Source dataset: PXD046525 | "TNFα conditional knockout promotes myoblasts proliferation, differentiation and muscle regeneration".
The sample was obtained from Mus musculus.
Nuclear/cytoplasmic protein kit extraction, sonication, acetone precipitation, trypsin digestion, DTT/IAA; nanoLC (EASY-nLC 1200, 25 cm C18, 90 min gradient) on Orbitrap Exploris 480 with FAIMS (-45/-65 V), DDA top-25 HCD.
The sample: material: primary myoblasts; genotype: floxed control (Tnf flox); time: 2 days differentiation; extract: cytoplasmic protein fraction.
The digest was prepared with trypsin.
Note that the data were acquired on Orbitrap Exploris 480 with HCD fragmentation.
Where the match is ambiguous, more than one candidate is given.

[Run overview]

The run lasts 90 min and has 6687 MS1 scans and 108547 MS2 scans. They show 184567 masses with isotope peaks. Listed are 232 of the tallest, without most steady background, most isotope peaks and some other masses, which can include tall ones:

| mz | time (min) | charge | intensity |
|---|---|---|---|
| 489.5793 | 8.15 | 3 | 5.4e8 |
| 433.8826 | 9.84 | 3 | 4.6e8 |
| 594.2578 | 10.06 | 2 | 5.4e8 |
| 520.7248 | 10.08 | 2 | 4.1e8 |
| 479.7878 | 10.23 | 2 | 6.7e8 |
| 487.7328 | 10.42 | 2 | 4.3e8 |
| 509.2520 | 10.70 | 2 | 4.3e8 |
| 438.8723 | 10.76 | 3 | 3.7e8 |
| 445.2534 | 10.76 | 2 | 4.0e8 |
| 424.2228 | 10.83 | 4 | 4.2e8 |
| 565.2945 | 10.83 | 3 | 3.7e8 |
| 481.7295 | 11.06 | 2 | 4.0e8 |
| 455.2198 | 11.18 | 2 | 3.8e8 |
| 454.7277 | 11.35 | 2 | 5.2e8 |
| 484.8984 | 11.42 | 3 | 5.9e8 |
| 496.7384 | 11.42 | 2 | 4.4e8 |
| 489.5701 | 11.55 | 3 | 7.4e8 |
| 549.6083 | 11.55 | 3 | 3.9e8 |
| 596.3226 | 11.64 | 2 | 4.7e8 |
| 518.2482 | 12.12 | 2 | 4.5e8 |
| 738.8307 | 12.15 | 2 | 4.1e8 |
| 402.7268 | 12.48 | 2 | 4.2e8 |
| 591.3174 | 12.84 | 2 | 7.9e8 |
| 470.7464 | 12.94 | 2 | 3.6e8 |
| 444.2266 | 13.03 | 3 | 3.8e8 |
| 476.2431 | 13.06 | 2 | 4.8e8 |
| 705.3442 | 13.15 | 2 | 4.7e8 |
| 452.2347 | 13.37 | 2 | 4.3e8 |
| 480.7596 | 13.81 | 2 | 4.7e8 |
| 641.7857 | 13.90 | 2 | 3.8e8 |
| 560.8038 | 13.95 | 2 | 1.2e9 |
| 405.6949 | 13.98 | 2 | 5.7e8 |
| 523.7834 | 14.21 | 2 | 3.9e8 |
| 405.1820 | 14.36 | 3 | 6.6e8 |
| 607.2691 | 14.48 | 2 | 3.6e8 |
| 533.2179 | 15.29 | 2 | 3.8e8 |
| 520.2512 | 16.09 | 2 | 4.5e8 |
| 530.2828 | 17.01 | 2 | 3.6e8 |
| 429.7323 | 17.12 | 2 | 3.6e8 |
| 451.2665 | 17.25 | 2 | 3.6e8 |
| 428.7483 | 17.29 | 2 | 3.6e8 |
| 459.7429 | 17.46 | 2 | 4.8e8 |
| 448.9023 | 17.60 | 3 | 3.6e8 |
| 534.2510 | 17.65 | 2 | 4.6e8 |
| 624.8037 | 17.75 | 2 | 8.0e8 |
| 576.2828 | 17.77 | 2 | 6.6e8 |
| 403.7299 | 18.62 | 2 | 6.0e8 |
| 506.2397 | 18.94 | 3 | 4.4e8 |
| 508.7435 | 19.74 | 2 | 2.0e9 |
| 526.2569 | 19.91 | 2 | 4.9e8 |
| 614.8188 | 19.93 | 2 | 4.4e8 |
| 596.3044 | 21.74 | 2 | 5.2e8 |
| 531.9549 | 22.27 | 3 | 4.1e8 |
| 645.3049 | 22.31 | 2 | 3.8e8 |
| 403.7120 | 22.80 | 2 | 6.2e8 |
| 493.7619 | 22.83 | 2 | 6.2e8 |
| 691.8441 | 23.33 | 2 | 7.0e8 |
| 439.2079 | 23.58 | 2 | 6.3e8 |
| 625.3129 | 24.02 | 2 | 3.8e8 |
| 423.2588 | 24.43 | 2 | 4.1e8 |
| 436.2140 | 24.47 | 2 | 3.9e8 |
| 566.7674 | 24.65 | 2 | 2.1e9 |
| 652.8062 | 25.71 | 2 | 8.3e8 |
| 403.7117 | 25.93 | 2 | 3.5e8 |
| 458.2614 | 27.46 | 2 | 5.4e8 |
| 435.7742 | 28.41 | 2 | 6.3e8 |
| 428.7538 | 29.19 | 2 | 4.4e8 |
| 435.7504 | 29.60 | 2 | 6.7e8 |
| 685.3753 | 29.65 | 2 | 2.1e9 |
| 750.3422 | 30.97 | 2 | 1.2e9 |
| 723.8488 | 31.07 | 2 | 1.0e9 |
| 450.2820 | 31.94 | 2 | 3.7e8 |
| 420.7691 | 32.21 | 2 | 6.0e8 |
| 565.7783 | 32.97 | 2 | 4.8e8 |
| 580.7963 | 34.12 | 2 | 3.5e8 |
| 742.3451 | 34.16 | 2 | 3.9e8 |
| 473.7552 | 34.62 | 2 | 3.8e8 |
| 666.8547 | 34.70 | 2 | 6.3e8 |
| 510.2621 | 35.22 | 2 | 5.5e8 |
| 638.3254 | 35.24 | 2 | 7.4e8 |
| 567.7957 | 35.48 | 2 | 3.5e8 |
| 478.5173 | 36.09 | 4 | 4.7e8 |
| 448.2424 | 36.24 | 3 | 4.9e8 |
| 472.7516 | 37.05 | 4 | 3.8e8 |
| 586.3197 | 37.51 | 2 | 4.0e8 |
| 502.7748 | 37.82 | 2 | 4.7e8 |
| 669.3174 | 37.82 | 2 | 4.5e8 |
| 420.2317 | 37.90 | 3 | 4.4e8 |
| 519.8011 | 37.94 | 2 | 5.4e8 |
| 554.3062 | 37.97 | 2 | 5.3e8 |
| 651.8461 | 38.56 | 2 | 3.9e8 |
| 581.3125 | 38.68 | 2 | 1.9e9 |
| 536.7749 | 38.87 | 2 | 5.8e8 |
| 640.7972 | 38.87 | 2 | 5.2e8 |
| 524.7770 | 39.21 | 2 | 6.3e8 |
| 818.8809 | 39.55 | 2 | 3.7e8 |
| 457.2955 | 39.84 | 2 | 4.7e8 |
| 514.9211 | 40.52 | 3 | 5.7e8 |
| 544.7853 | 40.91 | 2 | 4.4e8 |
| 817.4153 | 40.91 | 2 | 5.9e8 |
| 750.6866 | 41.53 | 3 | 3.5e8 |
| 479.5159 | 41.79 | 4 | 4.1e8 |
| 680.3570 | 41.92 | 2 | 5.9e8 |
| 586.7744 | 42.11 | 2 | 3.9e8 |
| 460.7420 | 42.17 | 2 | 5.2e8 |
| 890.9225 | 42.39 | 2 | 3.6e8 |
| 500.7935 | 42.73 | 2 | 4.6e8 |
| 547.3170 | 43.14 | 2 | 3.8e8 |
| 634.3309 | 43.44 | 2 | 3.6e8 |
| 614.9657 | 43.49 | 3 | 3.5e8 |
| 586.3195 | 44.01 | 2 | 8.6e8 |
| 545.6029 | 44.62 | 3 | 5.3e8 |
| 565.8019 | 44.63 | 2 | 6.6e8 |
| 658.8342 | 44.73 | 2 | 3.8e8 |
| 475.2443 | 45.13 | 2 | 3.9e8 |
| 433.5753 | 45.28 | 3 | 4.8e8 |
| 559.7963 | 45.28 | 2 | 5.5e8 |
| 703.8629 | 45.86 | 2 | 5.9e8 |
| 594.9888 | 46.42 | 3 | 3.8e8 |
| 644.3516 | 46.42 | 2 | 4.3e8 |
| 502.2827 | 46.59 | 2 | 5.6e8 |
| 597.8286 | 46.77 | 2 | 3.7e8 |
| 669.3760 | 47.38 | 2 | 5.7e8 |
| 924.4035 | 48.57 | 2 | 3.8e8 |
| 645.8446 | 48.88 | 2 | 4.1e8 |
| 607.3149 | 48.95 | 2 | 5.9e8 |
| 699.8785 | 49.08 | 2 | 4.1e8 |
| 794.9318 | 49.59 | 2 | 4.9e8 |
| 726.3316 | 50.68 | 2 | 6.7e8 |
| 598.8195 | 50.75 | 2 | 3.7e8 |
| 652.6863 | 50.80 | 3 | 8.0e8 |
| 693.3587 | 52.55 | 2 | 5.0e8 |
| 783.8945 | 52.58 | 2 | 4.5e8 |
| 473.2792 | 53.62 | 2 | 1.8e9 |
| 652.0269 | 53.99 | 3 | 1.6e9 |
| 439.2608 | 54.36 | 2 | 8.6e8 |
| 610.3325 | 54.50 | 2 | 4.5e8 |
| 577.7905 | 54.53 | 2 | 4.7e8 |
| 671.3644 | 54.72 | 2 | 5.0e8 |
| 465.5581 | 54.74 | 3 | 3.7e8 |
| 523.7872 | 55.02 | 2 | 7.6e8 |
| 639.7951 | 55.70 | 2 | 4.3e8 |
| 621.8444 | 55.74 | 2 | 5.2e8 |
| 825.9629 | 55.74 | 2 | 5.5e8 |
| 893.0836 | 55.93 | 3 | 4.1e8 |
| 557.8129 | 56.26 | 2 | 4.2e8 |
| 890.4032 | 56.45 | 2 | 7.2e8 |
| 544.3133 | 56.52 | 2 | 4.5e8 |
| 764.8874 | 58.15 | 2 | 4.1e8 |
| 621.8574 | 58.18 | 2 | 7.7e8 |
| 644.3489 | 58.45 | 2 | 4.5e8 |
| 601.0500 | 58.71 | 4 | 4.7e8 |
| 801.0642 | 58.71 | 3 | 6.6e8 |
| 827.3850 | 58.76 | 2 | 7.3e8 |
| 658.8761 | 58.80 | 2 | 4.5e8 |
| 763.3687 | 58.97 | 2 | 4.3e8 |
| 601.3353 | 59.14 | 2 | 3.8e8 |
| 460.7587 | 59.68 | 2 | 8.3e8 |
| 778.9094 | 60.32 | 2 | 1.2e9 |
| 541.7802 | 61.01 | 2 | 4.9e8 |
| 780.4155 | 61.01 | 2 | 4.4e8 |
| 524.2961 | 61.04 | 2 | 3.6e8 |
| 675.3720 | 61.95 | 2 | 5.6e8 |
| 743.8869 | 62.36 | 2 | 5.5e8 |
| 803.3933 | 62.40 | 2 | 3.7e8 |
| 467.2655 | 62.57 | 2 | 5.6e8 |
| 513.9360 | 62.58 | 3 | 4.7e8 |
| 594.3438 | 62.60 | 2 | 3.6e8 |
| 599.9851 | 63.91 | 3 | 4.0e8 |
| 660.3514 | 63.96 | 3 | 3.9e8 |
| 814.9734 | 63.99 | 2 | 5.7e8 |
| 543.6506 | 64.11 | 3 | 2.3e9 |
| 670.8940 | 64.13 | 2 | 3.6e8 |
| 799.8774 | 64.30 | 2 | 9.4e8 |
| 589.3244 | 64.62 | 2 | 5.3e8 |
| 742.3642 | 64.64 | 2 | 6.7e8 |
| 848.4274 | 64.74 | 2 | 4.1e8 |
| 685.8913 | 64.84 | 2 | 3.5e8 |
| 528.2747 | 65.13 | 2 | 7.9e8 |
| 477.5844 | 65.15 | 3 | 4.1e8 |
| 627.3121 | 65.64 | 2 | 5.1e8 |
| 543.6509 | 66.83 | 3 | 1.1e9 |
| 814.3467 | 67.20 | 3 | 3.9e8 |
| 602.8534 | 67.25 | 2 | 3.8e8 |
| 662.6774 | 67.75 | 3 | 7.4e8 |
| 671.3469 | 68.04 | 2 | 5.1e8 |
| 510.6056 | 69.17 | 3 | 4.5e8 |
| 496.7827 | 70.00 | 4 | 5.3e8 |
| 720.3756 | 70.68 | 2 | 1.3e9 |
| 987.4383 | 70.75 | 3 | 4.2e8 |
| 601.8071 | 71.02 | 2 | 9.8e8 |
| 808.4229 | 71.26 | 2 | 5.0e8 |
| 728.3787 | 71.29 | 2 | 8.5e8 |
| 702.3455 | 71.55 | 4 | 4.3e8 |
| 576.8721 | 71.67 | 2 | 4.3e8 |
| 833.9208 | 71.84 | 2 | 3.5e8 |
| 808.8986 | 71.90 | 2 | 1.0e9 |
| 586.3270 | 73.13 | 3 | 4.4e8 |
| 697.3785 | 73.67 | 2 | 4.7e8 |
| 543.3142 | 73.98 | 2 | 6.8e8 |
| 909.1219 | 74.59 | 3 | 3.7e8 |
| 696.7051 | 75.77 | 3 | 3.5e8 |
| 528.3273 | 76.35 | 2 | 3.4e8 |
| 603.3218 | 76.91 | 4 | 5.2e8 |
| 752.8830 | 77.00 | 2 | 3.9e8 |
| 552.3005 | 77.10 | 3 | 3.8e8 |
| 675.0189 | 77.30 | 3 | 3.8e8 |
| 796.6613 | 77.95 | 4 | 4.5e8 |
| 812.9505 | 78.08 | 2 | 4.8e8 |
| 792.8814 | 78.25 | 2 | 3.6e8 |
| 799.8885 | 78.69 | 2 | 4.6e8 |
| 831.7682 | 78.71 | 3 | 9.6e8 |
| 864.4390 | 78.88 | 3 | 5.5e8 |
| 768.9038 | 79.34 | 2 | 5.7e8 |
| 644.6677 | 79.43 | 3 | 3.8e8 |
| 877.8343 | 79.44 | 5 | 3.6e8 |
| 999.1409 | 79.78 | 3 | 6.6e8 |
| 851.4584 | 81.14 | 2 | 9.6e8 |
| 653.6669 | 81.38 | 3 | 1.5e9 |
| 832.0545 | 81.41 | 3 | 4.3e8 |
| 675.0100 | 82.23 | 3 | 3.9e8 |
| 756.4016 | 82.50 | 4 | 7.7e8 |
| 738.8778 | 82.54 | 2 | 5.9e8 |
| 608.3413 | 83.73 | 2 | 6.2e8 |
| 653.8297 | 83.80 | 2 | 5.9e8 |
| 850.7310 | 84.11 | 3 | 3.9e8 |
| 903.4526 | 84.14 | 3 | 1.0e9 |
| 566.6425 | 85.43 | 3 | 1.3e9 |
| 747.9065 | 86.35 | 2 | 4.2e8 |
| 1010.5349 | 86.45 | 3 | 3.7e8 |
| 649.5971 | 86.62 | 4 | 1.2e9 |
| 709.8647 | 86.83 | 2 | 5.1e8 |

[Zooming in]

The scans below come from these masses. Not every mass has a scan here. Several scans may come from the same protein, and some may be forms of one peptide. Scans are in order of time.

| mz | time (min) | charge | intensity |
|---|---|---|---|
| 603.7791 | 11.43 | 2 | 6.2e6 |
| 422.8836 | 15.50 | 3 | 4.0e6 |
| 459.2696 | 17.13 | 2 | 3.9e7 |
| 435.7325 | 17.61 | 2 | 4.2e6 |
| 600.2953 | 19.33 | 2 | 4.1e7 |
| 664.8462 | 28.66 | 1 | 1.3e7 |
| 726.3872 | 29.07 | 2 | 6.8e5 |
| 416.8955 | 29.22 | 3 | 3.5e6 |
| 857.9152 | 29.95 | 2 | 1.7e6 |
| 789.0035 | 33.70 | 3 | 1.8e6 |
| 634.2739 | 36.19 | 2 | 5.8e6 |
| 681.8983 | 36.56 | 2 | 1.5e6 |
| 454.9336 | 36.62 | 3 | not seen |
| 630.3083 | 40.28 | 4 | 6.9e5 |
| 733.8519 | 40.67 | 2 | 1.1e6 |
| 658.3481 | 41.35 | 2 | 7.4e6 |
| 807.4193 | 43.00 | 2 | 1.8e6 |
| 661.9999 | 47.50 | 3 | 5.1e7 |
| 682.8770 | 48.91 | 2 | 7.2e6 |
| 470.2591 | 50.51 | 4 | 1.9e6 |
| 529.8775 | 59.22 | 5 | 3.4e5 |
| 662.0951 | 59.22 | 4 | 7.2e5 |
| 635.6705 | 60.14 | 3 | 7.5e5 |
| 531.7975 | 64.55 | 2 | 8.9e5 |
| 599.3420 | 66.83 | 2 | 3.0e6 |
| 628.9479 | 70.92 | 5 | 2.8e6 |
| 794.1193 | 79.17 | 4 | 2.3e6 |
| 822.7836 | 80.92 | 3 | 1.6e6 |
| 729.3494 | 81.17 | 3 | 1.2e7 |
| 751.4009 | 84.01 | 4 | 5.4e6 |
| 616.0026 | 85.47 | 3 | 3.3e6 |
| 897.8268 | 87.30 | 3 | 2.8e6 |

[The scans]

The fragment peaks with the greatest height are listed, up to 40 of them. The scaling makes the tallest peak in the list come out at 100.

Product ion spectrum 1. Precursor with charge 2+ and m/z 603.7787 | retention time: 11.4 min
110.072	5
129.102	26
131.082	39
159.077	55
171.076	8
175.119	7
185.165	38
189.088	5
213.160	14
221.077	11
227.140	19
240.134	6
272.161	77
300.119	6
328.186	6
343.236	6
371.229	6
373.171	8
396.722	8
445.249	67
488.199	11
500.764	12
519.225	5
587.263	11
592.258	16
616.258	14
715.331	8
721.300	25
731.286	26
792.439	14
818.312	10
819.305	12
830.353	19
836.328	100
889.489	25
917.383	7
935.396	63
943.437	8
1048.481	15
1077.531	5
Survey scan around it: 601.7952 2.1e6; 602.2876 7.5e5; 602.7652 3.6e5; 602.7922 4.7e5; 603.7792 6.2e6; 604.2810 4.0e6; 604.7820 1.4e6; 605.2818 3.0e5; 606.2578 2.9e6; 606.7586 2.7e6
Fragment ions: 836.328: y7, 272.161: b3, 935.396: y8, 159.077: b2, 131.082: a2, 185.165: internal-LV-CO, 721.300: y6, 592.258: y5, 1048.481: y9, 213.160: internal-LV, 819.305: y7-NH3, 221.077: y2, 488.199: internal-DEKD, 818.312: y7-H2O, 373.171: internal-DEK, 917.383: y8-H2O, 371.229: b4, 328.186: internal-LVD, 343.236: a4
Suggested sequence: SALVDEKDQDS 0.99

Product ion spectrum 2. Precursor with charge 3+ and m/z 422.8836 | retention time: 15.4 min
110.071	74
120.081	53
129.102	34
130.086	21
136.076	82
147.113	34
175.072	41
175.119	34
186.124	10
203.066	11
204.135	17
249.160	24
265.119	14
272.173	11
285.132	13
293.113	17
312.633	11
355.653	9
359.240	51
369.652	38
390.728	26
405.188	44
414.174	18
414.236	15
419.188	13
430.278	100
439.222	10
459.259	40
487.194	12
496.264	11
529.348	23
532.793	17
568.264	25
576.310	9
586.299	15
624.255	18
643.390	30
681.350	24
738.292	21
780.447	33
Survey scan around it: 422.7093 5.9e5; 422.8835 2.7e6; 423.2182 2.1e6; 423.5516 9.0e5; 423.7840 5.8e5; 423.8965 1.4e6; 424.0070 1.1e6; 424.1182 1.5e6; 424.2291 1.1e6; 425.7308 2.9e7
Fragment ions: 430.278: y4, 110.071: H immonium, 120.081: F immonium, 359.240: y3, 175.072: a2, 459.259: y8²⁺, 369.652: b6²⁺, 175.119: y1, 780.447: y7, 643.390: y6, 390.728: y7²⁺, 529.348: y5, 738.292: b6, 624.255: b5, 532.793: y9²⁺, 285.132: internal-FH, 419.188: b7²⁺, 487.194: b4, 312.633: b5²⁺, 203.066: b2, 576.310: y10²⁺
Suggested sequence: DSFHHNVAALR 0.99

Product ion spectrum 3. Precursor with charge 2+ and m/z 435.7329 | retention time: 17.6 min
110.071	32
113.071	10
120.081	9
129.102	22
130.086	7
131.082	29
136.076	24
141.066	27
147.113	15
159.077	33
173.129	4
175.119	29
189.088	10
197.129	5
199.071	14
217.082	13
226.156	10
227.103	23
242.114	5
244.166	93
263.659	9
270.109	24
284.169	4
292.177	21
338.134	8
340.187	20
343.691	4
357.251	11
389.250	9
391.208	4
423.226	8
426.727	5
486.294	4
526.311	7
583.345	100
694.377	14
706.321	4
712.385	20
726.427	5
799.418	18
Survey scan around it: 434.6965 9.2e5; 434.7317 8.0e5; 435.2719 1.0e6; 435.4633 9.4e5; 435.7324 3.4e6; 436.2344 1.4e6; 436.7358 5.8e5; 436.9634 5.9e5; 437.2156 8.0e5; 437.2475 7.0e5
Fragment ions: 583.345: y5, 244.166: y2, 159.077: b2, 131.082: a2, 141.066: b2-H2O, 270.109: b3-H2O, 227.103: internal-EP, 129.102: y1-H2O, 292.177: y5²⁺, 712.385: y6, 340.187: internal-PEI, 799.418: y7, 147.113: y1, 199.071: internal-SE-H2O, 694.377: y6-H2O, 217.082: internal-SE, 357.251: y3, 226.156: y2-H2O, 189.088: internal-SE-CO, 130.086: y1-NH3, 426.727: precursor-H2O²⁺, 486.294: y4, 391.208: y7-H2O²⁺
Suggested sequence: ASEPEIPK 0.99

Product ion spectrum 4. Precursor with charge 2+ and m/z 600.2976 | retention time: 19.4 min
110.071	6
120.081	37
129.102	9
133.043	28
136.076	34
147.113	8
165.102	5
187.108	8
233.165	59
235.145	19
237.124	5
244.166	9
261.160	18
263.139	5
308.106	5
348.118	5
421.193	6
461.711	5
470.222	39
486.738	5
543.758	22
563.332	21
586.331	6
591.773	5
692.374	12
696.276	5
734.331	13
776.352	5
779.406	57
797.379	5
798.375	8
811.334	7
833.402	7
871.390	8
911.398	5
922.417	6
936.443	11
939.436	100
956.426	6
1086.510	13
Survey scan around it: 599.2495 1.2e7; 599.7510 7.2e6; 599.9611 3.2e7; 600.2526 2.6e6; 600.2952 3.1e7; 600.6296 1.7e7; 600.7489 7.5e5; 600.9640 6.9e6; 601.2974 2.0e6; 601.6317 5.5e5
Fragment ions: 939.436: y7, 233.165: a2, 779.406: y6, 470.222: y7²⁺, 120.081: F immonium, 136.076: Y immonium, 133.043: C(cam) immonium, 543.758: y8²⁺, 563.332: y4, 261.160: b2, 1086.510: y8, 692.374: y5, 129.102: y1-H2O, 244.166: y2, 147.113: y1, 421.193: b3, 922.417: y7-NH3, 956.426: b7, 461.711: y7-NH3²⁺, 308.106: internal-FC(cam)
Suggested sequence: LFC(cam)SEYRPK 0.99

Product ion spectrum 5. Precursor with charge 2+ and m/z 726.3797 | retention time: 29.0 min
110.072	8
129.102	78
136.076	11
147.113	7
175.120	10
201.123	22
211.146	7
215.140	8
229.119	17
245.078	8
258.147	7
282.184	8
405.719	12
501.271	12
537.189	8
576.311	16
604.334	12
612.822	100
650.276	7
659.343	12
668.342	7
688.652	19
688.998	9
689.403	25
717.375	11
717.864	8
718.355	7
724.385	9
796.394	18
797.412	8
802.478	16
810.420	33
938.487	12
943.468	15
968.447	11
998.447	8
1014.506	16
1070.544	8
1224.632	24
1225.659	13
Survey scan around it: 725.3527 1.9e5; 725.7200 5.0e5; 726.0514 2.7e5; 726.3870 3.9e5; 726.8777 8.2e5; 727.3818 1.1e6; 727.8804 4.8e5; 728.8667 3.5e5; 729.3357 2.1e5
Fragment ions: 689.403: y6, 802.478: y7, 604.334: y10²⁺, 136.076: Y immonium, 717.375: precursor-H2O²⁺, 175.120: y1, 245.078: b2, 717.864: precursor-NH3²⁺, 537.189: b4, 650.276: b5
Suggested sequence: EDYELISTKPTR 0.90

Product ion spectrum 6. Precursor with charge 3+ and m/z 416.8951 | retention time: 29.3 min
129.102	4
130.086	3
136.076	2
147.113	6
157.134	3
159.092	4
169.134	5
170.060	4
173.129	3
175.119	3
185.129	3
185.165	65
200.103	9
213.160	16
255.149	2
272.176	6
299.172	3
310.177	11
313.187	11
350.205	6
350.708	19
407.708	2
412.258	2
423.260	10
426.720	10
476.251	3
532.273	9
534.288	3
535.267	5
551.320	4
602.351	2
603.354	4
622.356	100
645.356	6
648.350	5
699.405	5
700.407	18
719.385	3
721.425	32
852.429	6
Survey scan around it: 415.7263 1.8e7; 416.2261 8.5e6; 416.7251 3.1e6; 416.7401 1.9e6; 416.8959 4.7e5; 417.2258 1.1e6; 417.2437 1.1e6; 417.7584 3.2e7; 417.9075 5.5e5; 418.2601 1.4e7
Fragment ions: none made
Suggested sequence: not identified

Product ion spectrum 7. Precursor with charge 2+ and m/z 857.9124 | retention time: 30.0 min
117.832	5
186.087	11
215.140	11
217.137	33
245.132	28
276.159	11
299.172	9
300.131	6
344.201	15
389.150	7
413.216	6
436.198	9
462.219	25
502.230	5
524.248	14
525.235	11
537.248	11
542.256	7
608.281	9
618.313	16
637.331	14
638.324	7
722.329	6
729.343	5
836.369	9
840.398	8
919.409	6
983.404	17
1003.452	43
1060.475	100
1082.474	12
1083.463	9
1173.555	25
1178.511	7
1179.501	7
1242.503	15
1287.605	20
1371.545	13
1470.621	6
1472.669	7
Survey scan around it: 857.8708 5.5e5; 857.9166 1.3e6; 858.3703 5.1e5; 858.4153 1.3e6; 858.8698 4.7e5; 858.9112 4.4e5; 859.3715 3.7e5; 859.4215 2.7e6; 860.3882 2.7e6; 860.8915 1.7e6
Fragment ions: 1060.475: y10, 1003.452: y9, 1173.555: y11, 462.219: y4, 1287.605: y12, 618.313: y6, 637.331: b6-H2O, 524.248: b5-H2O, 215.140: a2, 186.087: internal-GQ, 276.159: y2, 525.235: b5-NH3, 299.172: internal-LGQ, 638.324: b6-NH3, 1472.669: y14, 542.256: b5, 300.131: internal-GQN, 413.216: internal-LGQN, 729.343: y7-NH3, 502.230: y9²⁺
Suggested sequence: ELGQNLGPC(cam)QGVGEEK 0.99

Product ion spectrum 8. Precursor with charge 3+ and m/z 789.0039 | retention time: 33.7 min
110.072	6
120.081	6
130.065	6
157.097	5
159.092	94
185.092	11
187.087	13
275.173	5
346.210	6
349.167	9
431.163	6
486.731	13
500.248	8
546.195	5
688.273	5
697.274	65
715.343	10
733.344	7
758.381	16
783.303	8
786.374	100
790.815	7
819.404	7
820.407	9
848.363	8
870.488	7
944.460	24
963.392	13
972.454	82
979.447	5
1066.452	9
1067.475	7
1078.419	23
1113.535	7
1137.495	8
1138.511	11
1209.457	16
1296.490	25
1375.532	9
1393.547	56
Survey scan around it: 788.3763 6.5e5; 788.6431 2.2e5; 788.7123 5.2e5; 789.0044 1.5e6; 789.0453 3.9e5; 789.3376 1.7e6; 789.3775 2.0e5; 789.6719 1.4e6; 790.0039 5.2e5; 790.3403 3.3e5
Fragment ions: 786.374: b7, 159.092: W immonium, 972.454: b8, 697.274: y13²⁺, 1393.547: y13, 1296.490: y12, 944.460: a8, 1078.419: y10, 1209.457: y11, 758.381: a7, 963.392: y9, 486.731: b8²⁺, 185.092: internal-PS, 715.343: b6, 349.167: b6-H2O²⁺, 1375.532: y13-H2O, 848.363: y8, 500.248: b4, 733.344: y7, 120.081: b2-NH3²⁺, 346.210: y4, 431.163: internal-PSMD, 157.097: internal-PS-CO, 688.273: y13-H2O²⁺, 275.173: y3
Suggested sequence: RVEDQSAWPSMDDDEEEAGAK 0.99

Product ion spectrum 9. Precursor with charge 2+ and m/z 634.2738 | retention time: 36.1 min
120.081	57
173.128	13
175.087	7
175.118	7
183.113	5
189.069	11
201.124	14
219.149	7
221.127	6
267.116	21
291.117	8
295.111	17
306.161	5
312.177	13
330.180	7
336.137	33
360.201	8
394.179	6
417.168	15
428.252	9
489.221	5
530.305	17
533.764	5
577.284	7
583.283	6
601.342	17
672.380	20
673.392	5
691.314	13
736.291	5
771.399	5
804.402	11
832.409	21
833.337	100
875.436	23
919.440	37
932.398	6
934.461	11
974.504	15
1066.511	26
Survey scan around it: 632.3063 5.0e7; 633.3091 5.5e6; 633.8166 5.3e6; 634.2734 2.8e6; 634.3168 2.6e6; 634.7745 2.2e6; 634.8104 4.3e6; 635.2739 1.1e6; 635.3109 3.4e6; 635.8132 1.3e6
Fragment ions: 833.337: y7, 120.081: F immonium, 336.137: b3, 417.168: y7²⁺, 189.069: b2, 175.118: y1, 932.398: y8, 489.221: y4, 736.291: y6
Suggested sequence: GMFVPSC(cam)PGC(cam)R 0.99

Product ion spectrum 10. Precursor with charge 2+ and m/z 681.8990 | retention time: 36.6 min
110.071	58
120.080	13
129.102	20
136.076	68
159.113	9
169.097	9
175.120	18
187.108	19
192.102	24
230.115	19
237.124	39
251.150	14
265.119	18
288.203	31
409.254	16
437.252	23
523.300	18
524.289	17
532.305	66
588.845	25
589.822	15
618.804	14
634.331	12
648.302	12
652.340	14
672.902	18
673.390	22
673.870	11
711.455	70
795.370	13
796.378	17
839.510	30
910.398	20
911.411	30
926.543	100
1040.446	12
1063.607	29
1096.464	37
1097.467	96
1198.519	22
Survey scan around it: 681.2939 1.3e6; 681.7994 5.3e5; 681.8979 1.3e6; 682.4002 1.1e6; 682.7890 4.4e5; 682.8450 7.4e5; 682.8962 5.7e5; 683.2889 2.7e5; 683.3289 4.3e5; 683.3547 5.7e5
Fragment ions: 926.543: y8, 711.455: y6, 532.305: y9²⁺, 110.071: H immonium, 288.203: y2, 839.510: y7, 1063.607: y9, 588.845: y10²⁺, 437.252: b4, 673.390: precursor-NH3²⁺, 187.108: b2, 523.300: y9-H2O²⁺, 175.120: y1, 672.902: precursor-H2O²⁺, 524.289: b5, 409.254: a4, 652.340: b6, 251.150: internal-LH, 634.331: b6-H2O, 169.097: b2-H2O, 159.113: a2
Suggested sequence: SVLHSQPIVNIR 0.99

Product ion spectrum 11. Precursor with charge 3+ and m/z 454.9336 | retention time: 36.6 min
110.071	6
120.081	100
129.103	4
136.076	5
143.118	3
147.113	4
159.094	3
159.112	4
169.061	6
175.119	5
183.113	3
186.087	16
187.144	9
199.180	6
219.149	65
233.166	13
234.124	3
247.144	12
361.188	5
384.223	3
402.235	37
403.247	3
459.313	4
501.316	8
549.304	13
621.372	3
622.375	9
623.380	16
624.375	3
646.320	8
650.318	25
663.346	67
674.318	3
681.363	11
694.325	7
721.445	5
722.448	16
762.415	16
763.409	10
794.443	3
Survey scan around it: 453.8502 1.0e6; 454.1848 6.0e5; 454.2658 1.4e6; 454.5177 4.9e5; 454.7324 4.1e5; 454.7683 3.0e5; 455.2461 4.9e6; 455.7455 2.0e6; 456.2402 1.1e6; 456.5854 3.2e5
Fragment ions: 501.316: y4, 110.071: H immonium, 175.119: y1, 159.112: a2
Suggested sequence: SVLHSQPIVNIR 0.60 / none of these 0.40

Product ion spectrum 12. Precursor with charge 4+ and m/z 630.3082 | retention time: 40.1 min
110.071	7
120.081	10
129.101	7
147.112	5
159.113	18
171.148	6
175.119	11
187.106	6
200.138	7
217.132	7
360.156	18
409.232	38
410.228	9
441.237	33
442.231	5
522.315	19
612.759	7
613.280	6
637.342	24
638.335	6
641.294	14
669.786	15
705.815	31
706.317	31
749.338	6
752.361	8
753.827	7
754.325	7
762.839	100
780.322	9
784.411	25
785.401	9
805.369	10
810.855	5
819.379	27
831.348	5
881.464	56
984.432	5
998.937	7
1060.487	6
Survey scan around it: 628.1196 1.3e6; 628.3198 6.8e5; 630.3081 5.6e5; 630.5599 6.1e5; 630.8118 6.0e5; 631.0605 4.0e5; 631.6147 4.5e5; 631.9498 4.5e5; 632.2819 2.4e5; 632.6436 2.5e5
Fragment ions: 762.839: b14²⁺, 881.464: y7, 409.232: y3, 441.237: y7²⁺, 706.317: b13²⁺ M+1, 705.815: b13²⁺, 819.379: b15²⁺, 784.411: y6, 637.342: y5, 522.315: y4, 159.113: a2, 360.156: internal-PFD, 641.294: b12²⁺, 175.119: y1, 120.081: F immonium, 754.325: b14-NH3²⁺, 753.827: b14-H2O²⁺, 110.071: H immonium, 187.106: b2
Suggested sequence: SVSQGHRPDTSEENLPFDIPHR 0.90

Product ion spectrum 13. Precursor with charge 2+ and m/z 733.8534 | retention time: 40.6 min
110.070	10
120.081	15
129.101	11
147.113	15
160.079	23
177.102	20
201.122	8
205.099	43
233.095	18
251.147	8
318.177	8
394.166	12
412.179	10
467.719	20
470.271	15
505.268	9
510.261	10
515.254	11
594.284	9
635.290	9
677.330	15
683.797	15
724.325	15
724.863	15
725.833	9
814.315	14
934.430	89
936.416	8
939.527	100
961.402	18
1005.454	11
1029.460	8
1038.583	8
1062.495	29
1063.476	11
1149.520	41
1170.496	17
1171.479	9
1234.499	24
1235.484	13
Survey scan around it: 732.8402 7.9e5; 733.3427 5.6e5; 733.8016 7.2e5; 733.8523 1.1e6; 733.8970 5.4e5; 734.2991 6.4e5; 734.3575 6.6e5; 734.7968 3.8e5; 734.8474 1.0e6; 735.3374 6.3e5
Fragment ions: 934.430: y8, 205.099: b2, 1149.520: y11, 1062.495: y10, 177.102: a2, 467.719: y8²⁺, 147.113: y1, 120.081: F immonium, 515.254: b6-H2O, 1005.454: y9, 129.101: y1-H2O, 594.284: y5, 201.122: internal-LS, 318.177: b3
Suggested sequence: GFLSGAPQDC(cam)SSLK 0.99

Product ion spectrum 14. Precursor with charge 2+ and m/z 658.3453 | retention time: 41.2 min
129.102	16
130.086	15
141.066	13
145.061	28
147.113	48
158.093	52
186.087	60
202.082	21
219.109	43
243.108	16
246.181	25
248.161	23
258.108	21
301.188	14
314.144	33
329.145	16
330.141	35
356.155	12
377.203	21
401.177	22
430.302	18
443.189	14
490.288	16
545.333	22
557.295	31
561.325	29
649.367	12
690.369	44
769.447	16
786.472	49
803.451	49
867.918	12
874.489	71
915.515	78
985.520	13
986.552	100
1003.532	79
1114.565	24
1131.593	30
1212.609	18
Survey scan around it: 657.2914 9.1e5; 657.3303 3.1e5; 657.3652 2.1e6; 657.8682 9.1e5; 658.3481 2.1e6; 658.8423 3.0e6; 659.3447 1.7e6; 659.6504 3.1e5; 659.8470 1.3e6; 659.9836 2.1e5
Fragment ions: 986.552: y9, 915.515: y8, 786.472: y7, 147.113: y1, 330.141: b4, 314.144: internal-GGQA, 145.061: b2, 246.181: y2, 401.177: b5, 545.333: y5, 202.082: b3, 430.302: y4, 243.108: internal-GGQ, 129.102: y1-H2O, 329.145: internal-QAE, 769.447: y7-NH3, 130.086: y1-NH3
Suggested sequence: SGGQAEQLDALVK 0.99

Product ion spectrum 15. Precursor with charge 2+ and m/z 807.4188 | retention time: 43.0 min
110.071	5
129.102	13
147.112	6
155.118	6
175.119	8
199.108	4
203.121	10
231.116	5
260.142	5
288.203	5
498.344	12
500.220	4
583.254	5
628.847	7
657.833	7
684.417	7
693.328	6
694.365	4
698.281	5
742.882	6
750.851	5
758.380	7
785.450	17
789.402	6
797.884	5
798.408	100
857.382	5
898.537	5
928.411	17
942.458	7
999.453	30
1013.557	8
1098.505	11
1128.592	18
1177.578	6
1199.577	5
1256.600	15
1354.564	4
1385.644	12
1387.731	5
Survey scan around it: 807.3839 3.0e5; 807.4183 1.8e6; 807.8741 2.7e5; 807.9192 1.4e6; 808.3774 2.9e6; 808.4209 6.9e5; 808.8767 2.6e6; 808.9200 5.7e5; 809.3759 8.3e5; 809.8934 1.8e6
Fragment ions: 798.408: precursor-H2O²⁺, 1128.592: y10, 785.450: y7, 498.344: y4, 175.119: y1, 1013.557: y9, 684.417: y6, 628.847: y11²⁺, 742.882: y13²⁺, 698.281: b6-H2O, 583.254: b5-H2O, 898.537: y8, 260.142: internal-MK, 288.203: y2, 1387.731: y12, 199.108: a2, 694.365: y12²⁺
Suggested sequence: EPMKDDITGEPLIR 0.99
Another precursor seems to contribute: VMEGTVAAQDEFYR [z=2] - 231.116: b2, 857.382: y6, 999.453: y8, 1199.577: y10, 1256.600: y11, 1385.644: y12

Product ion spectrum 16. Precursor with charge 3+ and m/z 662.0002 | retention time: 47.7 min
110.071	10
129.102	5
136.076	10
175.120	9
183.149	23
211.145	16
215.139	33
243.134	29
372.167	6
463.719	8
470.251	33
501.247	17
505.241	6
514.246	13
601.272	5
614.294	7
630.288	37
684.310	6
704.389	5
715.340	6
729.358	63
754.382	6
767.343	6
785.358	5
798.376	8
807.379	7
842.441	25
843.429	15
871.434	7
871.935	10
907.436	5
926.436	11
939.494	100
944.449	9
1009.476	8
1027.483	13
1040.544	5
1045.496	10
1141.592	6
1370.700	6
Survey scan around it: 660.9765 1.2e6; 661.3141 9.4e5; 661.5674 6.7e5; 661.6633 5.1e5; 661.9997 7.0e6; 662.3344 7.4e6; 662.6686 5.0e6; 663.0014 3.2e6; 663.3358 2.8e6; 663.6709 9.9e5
Fragment ions: 939.494: y7, 729.358: y5, 630.288: y4, 215.139: a2, 470.251: y7²⁺, 243.134: b2, 842.441: y6, 183.149: internal-PL-CO, 501.247: y3, 211.145: internal-PL, 1027.483: b9-H2O, 514.246: b9-H2O²⁺, 926.436: b8-H2O, 871.935: y14²⁺ M+1, 110.071: H immonium, 1045.496: b9, 136.076: Y immonium, 944.449: b8, 175.120: y1, 463.719: b8-H2O²⁺, 871.434: y14²⁺, 614.294: b5, 1141.592: y9, 715.340: b6, 1370.700: y11, 372.167: internal-AYH, 754.382: y12²⁺, 1040.544: y8
Suggested sequence: LEAYHTQTTPLVEYYR 0.99

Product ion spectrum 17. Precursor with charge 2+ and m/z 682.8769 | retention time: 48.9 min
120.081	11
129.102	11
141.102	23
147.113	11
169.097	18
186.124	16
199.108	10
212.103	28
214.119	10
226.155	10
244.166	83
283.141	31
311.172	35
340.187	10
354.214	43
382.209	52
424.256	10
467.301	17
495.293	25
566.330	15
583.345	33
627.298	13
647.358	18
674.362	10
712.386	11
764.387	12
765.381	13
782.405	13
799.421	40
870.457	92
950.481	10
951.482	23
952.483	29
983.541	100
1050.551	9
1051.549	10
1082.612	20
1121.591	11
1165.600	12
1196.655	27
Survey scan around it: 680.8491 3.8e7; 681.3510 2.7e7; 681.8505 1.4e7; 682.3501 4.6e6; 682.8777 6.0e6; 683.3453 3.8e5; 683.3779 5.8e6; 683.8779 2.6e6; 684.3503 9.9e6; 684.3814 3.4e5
Against scan 3, this peptide measures about 494.29 Da heavier. Shared peaks include that scan's y1, y2, y5, y6 and y7.
Fragment ions: 983.541: y9, 870.457: y8, 244.166: y2, 382.209: b4, 354.214: a4, 799.421: y7, 311.172: internal-PNV, 583.345: y5, 283.141: b3, 212.103: internal-PN, 1196.655: y11, 495.293: b5, 141.102: a2, 1082.612: y10, 647.358: y12²⁺, 169.097: b2, 467.301: a5, 186.124: internal-NV-CO, 566.330: b6, 765.381: b8-NH3, 782.405: b8, 764.387: b8-H2O, 712.386: y6, 1121.591: b11, 147.113: y1, 129.102: y1-H2O, 340.187: internal-PEI, 424.256: internal-PNVL, 674.362: precursor-NH3²⁺, 214.119: internal-NV, 226.155: y2-H2O
Suggested sequence: APNVLASEPEIPK 0.99

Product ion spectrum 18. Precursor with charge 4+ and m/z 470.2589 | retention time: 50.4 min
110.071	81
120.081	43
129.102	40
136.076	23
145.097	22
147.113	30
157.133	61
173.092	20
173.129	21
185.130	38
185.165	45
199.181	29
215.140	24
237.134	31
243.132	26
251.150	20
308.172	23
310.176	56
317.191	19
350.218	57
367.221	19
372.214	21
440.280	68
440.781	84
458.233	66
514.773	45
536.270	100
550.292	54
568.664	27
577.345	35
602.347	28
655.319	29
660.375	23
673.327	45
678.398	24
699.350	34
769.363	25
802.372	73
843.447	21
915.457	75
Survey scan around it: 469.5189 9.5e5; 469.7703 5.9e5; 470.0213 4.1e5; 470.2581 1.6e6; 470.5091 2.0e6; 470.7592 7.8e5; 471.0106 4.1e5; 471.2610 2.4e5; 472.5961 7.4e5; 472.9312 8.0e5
Fragment ions: 536.270: y4, 110.071: H immonium, 915.457: y7, 802.372: y6, 458.233: y7²⁺, 157.133: internal-AL-CO, 350.218: b3, 310.176: y2, 550.292: y9²⁺, 185.165: a2, 514.773: y8²⁺, 673.327: y5, 129.102: y1-H2O, 185.130: internal-AL, 577.345: b5, 699.350: y12-H2O²⁺, 237.134: internal-VH, 147.113: y1, 655.319: y5-H2O, 243.132: internal-LE, 215.140: internal-LE-CO, 678.398: b6, 660.375: b6-H2O, 136.076: Y immonium, 145.097: internal-TA-CO, 173.092: internal-TA, 251.150: internal-HI
Suggested sequence: LVHINTTALLEHPEYK 0.99

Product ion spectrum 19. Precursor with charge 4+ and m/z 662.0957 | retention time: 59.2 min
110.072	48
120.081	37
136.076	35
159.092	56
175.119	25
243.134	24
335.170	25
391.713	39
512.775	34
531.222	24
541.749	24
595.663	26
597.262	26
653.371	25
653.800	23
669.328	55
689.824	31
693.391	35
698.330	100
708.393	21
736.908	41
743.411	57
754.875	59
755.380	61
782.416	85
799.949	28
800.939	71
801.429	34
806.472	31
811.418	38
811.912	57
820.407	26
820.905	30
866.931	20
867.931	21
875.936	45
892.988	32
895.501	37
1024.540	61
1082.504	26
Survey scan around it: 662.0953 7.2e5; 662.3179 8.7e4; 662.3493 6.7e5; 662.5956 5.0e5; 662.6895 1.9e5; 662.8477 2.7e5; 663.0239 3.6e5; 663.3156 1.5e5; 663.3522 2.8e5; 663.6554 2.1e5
Fragment ions: 698.330: y13²⁺, 782.416: b7, 755.380: y14²⁺ M+1, 1024.540: b9, 754.875: y14²⁺, 811.912: y15²⁺ M+1, 669.328: b6, 110.072: H immonium, 875.936: y16²⁺, 391.713: b7²⁺, 811.418: y15²⁺, 895.501: b8, 512.775: b9²⁺, 689.824: y13-NH3²⁺, 335.170: b6²⁺, 243.134: internal-LE, 866.931: y16-H2O²⁺
Suggested sequence: ASRPEQLLELLGSDHSLHHNHAAL 0.90

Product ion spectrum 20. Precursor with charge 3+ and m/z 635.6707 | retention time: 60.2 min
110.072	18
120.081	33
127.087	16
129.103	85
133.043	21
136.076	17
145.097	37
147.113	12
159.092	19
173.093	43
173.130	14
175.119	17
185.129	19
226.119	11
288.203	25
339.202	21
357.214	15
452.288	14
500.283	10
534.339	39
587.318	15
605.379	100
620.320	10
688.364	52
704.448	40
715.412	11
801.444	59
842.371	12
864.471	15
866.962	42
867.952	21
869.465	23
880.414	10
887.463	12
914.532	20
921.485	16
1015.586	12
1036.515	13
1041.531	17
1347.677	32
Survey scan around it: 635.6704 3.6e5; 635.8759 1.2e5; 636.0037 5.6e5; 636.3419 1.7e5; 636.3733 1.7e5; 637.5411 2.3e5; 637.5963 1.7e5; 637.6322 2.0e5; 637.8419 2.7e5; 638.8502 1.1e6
Fragment ions: 605.379: y5, 173.093: b2, 866.962: y16²⁺, 704.448: y6, 534.339: y4, 145.097: a2, 120.081: F immonium, 1347.677: y12, 288.203: y2, 869.465: b9, 133.043: C(cam) immonium, 1041.531: b11, 175.119: y1, 921.485: y8, 864.471: y7, 1036.515: y9
Suggested sequence: ATSGLKPVDN(deam)GC(cam)VAFVLR 0.98

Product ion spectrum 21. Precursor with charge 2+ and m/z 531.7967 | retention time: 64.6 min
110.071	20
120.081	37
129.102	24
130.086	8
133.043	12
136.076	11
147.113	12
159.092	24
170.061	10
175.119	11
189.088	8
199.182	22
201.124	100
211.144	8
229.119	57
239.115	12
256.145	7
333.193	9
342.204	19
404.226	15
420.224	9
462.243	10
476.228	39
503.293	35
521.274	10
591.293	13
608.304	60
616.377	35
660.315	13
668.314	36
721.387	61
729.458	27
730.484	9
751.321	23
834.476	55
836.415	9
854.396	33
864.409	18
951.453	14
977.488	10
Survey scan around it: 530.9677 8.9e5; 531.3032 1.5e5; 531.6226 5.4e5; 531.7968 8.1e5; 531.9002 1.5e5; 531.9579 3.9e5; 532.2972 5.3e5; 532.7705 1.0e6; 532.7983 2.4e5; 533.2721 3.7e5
Fragment ions: 201.124: a2, 721.387: y6, 608.304: y5, 229.119: b2, 834.476: y7, 159.092: W immonium, 129.102: y1-H2O, 342.204: b3, 147.113: y1, 521.274: y4, 420.224: y3, 333.193: y2, 130.086: y1-NH3, 189.088: internal-ST
Suggested sequence: DLLISTSWK 0.99

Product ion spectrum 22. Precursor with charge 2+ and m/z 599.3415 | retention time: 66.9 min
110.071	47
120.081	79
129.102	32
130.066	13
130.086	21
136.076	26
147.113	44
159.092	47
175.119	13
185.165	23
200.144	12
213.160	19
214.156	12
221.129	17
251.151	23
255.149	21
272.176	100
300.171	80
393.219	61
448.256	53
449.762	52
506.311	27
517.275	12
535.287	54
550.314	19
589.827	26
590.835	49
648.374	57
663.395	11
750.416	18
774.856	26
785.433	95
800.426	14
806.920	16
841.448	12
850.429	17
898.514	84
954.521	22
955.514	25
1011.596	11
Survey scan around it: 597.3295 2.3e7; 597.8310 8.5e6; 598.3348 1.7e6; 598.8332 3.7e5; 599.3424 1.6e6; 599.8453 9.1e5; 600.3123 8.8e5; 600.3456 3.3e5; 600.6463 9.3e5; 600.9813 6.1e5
Fragment ions: 272.176: a2, 785.433: y7, 898.514: y8, 300.171: b2, 120.081: F immonium, 393.219: y7²⁺, 648.374: y6, 535.287: y5, 448.256: y4, 449.762: y8²⁺, 590.835: precursor-NH3²⁺, 110.071: H immonium, 159.092: W immonium, 147.113: y1, 129.102: y1-H2O, 251.151: internal-IH, 130.086: y1-NH3, 550.314: b4, 517.275: y5-H2O, 663.395: b5, 1011.596: y9
Suggested sequence: WLIHLSPGFK 0.99

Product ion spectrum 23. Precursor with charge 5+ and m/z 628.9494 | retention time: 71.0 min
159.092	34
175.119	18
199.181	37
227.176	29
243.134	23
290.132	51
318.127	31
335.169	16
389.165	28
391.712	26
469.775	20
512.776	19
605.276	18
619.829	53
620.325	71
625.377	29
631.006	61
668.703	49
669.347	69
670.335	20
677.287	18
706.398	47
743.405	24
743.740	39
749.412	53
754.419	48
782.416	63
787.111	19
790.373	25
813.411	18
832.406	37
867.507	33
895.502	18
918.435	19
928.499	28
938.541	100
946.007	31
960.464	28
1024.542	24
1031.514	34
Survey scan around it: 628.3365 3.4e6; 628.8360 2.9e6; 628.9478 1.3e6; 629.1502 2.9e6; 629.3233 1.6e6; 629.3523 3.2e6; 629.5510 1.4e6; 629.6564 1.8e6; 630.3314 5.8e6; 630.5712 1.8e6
Against scan 19, this peptide measures about 495.36 Da heavier. Recurring here: scan 19's b6²⁺, b7, b7²⁺, b8, b9 and b9²⁺. Shifted by that mass, divided by the ion's charge: scan 19's y13²⁺ to 946.007 (y17²⁺ here).
Fragment ions: 782.416: b7, 631.006: y17³⁺, 749.412: y20³⁺, 668.703: y18³⁺, 706.398: y19³⁺, 946.007: y17²⁺, 391.712: b7²⁺, 1024.542: b9, 512.776: b9²⁺, 787.111: y21³⁺, 175.119: y1, 895.502: b8, 335.169: b6²⁺
Suggested sequence: ASRPEQLLELLGSDHSLHHNHAALILIR 0.90
Another precursor seems to contribute: WMALESILHR [z=2] - 318.127: b2, 389.165: b3, 625.377: y5, 754.419: y6, 867.507: y7, 938.541: y8

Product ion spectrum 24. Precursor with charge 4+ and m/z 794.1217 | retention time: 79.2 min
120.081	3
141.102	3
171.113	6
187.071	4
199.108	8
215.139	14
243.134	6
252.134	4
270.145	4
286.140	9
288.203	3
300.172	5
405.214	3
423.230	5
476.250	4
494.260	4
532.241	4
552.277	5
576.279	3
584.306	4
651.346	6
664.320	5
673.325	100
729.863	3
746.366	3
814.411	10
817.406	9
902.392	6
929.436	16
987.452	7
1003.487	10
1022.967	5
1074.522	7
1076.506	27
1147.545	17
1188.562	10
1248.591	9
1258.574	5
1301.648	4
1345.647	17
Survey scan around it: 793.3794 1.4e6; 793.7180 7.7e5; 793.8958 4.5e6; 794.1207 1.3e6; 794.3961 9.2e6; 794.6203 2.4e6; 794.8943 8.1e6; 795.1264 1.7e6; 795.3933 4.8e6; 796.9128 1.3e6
Fragment ions: 673.325: b5, 286.140: internal-GLD, 987.452: y17²⁺, 902.392: y15²⁺, 1022.967: y18²⁺, 300.172: b2, 584.306: y9-H2O²⁺, 120.081: F immonium, 729.863: y12²⁺, 576.279: b4
Suggested sequence: LWEFPVNNEAGLDDDGSEFHEHIFLDK 0.90
Another precursor seems to contribute: ELPTAFDYVEFTR [z=2] - 243.134: b2, 552.277: y4, 651.346: y5, 814.411: y6, 929.436: y7, 1076.506: y8, 1147.545: y9, 1248.591: y10, 1345.647: y11

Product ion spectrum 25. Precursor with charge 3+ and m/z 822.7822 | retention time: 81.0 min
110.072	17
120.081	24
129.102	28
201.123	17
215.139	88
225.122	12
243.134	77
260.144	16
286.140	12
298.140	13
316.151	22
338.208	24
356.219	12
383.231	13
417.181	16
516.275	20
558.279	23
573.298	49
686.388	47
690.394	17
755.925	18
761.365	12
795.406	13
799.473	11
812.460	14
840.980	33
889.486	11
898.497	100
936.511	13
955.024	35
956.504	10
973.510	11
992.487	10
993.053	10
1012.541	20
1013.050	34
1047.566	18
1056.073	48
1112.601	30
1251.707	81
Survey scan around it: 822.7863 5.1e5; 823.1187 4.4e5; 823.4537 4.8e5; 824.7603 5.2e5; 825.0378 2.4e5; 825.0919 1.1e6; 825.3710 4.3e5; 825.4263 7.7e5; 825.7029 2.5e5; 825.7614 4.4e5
Fragment ions: 898.497: y19²⁺, 215.139: a2, 1251.707: y14, 243.134: b2, 573.298: y7, 1056.073: y22²⁺, 686.388: y8, 955.024: y20²⁺, 1013.050: y21²⁺ M+1, 840.980: y18²⁺, 1112.601: y23²⁺, 129.102: y1-H2O, 338.208: b3-H2O, 558.279: b5, 316.151: internal-LSD, 1012.541: y21²⁺, 516.275: y6, 755.925: y16²⁺, 1047.566: y22-NH3²⁺, 201.123: internal-LS, 690.394: y15²⁺, 417.181: internal-N(deam)GIM, 260.144: internal-MK, 812.460: y17²⁺, 298.140: internal-LSD-H2O, 286.140: internal-IN(deam)G, 356.219: b3, 225.122: b2-H2O, 799.473: y9, 889.486: y19-H2O²⁺, 956.504: b9
Suggested sequence: EILSDIN(deam)GIMKPGLNAILGPTGGGK 0.99

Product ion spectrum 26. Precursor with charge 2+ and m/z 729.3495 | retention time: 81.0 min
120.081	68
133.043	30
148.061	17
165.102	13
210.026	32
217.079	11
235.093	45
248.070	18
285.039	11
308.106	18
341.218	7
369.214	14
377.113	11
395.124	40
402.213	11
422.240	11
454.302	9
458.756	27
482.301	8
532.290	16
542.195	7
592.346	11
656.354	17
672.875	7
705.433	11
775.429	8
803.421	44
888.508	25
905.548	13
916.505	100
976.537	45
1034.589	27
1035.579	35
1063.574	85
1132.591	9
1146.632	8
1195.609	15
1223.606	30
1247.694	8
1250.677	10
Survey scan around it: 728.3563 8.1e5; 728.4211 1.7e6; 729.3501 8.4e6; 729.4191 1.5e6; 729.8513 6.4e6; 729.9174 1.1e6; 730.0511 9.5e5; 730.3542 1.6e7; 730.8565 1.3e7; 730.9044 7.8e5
Fragment ions: 916.505: b8, 1063.574: b9, 120.081: F immonium, 235.093: y2, 803.421: b7, 395.124: y3, 1035.579: a9, 133.043: C(cam) immonium, 1223.606: b10, 458.756: b8²⁺, 888.508: a8, 308.106: internal-FC(cam), 248.070: internal-C(cam)S, 148.061: y1, 656.354: b6, 532.290: b9²⁺, 1195.609: a10, 217.079: y2-H2O, 402.213: b7²⁺, 377.113: y3-H2O, 775.429: a7, 542.195: y4
Suggested sequence: RPPSAFFLFC(cam)SE 0.99

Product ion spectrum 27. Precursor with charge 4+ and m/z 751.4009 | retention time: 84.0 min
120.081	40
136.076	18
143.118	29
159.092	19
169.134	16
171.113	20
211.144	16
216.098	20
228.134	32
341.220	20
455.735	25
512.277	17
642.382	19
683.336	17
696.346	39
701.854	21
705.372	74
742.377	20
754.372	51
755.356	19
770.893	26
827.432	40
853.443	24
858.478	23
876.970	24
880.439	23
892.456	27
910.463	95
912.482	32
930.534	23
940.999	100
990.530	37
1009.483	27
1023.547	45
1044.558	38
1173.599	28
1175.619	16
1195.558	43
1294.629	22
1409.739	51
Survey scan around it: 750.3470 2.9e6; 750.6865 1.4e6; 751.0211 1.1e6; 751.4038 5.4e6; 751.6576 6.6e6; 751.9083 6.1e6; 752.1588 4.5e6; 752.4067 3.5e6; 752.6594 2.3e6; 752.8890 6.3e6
Fragment ions: 940.999: y17²⁺, 910.463: b9, 705.372: y12²⁺, 754.372: b7, 1409.739: y12, 1023.547: b10, 827.432: y14²⁺, 1044.558: y9-NH3, 990.530: y18²⁺, 912.482: y16²⁺, 228.134: internal-QV, 892.456: b9-H2O, 770.893: y13²⁺, 876.970: y15²⁺, 853.443: b8, 930.534: y8, 341.220: internal-AVGI, 171.113: a2, 136.076: Y immonium, 683.336: b6, 1175.619: y10
Suggested sequence: TPQVEQAVGIVGAVIMPHNMYLHSALVK 0.90

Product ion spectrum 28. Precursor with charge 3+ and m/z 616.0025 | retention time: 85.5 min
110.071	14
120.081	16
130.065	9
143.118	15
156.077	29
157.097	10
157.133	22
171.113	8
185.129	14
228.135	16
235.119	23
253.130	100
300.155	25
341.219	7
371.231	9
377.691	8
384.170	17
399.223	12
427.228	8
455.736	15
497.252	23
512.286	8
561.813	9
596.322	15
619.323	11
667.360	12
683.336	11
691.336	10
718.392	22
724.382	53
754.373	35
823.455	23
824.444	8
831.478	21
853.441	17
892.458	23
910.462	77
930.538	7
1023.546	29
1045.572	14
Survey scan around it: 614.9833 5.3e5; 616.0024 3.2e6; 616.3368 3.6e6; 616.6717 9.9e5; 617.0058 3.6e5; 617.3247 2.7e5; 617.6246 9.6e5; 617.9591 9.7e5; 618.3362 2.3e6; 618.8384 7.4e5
Compared with scan 27, this peptide measures about 1156.59 Da lighter. The peaks in common include that scan's b6, b7, b8, b9 and b10.
Fragment ions: 253.130: y2, 910.462: b9, 724.382: y7, 754.373: b7, 156.077: y1, 1023.546: b10, 497.252: y4, 823.455: y8, 235.119: y2-H2O, 892.458: b9-H2O, 853.441: b8, 384.170: y3, 228.135: internal-QV, 596.322: y5, 110.071: H immonium, 667.360: y6, 683.336: b6, 157.097: internal-VG, 824.444: y16²⁺, 171.113: a2, 341.219: internal-AVGI
Suggested sequence: TPQVEQAVGIVGAVIMPH 0.98

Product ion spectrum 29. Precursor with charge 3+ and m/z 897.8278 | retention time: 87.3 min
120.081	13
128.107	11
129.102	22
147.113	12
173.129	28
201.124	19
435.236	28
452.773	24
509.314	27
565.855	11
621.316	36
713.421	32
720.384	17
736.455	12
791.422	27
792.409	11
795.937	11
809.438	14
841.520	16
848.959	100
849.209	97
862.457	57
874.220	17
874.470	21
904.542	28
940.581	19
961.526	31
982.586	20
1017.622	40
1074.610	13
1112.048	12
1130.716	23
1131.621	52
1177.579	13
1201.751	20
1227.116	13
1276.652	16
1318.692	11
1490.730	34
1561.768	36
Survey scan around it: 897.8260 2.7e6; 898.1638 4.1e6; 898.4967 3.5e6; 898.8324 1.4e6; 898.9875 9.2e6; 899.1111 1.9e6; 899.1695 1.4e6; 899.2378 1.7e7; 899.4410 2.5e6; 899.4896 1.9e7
Fragment ions: 862.457: y7, 1017.622: b11, 621.316: y4, 1561.768: y14, 1490.730: y13, 961.526: y8, 904.542: b10, 435.236: y3, 509.314: b11²⁺, 791.422: y6, 452.773: b10²⁺, 1130.716: b12, 1201.751: b13, 720.384: y5, 809.438: b17²⁺, 1074.610: y9, 736.455: b8, 1318.692: y11, 565.855: b12²⁺
Suggested sequence: LRPGLAAGPALIAN(deam)GDELVAAVWPYR 0.95

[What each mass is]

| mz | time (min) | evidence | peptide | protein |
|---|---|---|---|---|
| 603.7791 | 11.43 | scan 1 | SALVDEKDQDS | Glrx5 |
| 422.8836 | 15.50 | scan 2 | DSFHHNVAALR | Aifm2 |
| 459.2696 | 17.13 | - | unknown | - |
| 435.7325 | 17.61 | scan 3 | ASEPEIPK | Ak2 |
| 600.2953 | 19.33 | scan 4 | LFC(cam)SEYRPK | Hmgb1 |
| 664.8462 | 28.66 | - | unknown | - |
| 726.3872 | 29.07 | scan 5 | EDYELISTKPTR | Ripk2 |
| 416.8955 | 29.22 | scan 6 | unknown | - |
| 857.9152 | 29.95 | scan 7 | ELGQNLGPC(cam)QGVGEEK | Apbb2 |
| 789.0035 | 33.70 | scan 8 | RVEDQSAWPSMDDDEEEAGAK | Tmem115 |
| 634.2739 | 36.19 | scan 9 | GMFVPSC(cam)PGC(cam)R | Slc11a2 |
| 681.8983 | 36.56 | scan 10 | SVLHSQPIVNIR | Apbb2 |
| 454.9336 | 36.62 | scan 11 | SVLHSQPIVNIR (uncertain) | Apbb2, if the peptide is right |
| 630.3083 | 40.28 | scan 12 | SVSQGHRPDTSEENLPFDIPHR | Ripk2 |
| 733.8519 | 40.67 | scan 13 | GFLSGAPQDC(cam)SSLK | Ripk2 |
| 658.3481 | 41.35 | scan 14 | SGGQAEQLDALVK | Glrx5 |
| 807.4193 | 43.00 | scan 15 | EPMKDDITGEPLIR | Ak2 |
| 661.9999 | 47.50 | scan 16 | LEAYHTQTTPLVEYYR | Ak2 |
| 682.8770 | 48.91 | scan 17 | APNVLASEPEIPK | Ak2 |
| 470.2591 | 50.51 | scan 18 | LVHINTTALLEHPEYK | Tbrg4 |
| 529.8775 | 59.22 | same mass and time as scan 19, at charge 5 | ASRPEQLLELLGSDHSLHHNHAAL | Tbrg4 |
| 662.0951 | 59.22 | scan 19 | ASRPEQLLELLGSDHSLHHNHAAL | Tbrg4 |
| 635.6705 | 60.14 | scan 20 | ATSGLKPVDN(deam)GC(cam)VAFVLR | Atp13a1 |
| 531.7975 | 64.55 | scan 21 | DLLISTSWK | Aifm2 |
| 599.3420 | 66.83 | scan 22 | WLIHLSPGFK | Bles03 |
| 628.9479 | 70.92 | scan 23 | ASRPEQLLELLGSDHSLHHNHAALILIR | Tbrg4 |
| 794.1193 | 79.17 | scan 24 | LWEFPVNNEAGLDDDGSEFHEHIFLDK | Mrps31 |
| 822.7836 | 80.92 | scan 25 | EILSDIN(deam)GIMKPGLNAILGPTGGGK | Abcg2 |
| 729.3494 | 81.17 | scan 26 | RPPSAFFLFC(cam)SE | Hmgb1 (or a close relative) |
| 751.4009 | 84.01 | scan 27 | TPQVEQAVGIVGAVIMPHNMYLHSALVK | Slc11a2 |
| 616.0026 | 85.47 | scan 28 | TPQVEQAVGIVGAVIMPH | Slc11a2 |
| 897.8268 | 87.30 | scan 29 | LRPGLAAGPALIAN(deam)GDELVAAVWPYR | Atp13a1 |

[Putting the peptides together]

- Scans 1 and 14: 2 peptides of Glutaredoxin-related protein 5, mitochondrial (Glrx5, Q80Y14). These scans cover residues 34-46 and 141-151 of its 152 residues.
- Scans 2 and 21: 2 peptides of Ferroptosis suppressor protein 1 (Aifm2, Q8BUE4). These scans cover residues 44-54 and 358-366 of its 373 residues.
- Scans 3, 15, 16 and 17: 4 peptides of Adenylate kinase 2, mitochondrial (Ak2, Q9WTP6). These scans cover residues 2-14, 161-174 and 187-202 of its 239 residues.
- Scans 4 and 26: 2 peptides of High mobility group protein B1 (Hmgb1, P63158). These scans cover residues 97-112 of its 215 residues. 1 of the peptides could also come from a close relative.
- Scans 5, 12 and 13: 3 peptides of Receptor-interacting serine/threonine-protein kinase 2 (Ripk2, P58801). These scans cover residues 241-262, 370-383 and 471-482 of its 539 residues.
- Scans 7 and 10: 2 peptides of Amyloid beta precursor protein binding family B member 2 (Apbb2, Q9DBR4). These scans cover residues 174-189 and 488-499 of its 760 residues. Scan 11 may belong here too.
- Scans 9, 27 and 28: 3 peptides of Natural resistance-associated macrophage protein 2 (Slc11a2, P49282). These scans cover residues 239-277 of its 568 residues.
- Scans 18, 19 and 23: 3 peptides of FAST kinase domain-containing protein 4 (Tbrg4, Q91YM4). These scans cover residues 77-104 and 453-468 of its 630 residues.
- Scans 20 and 29: 2 peptides of Endoplasmic reticulum transmembrane helix translocase (Atp13a1, Q9EPE9). These scans cover residues 29-54 and 396-413 of its 1200 residues.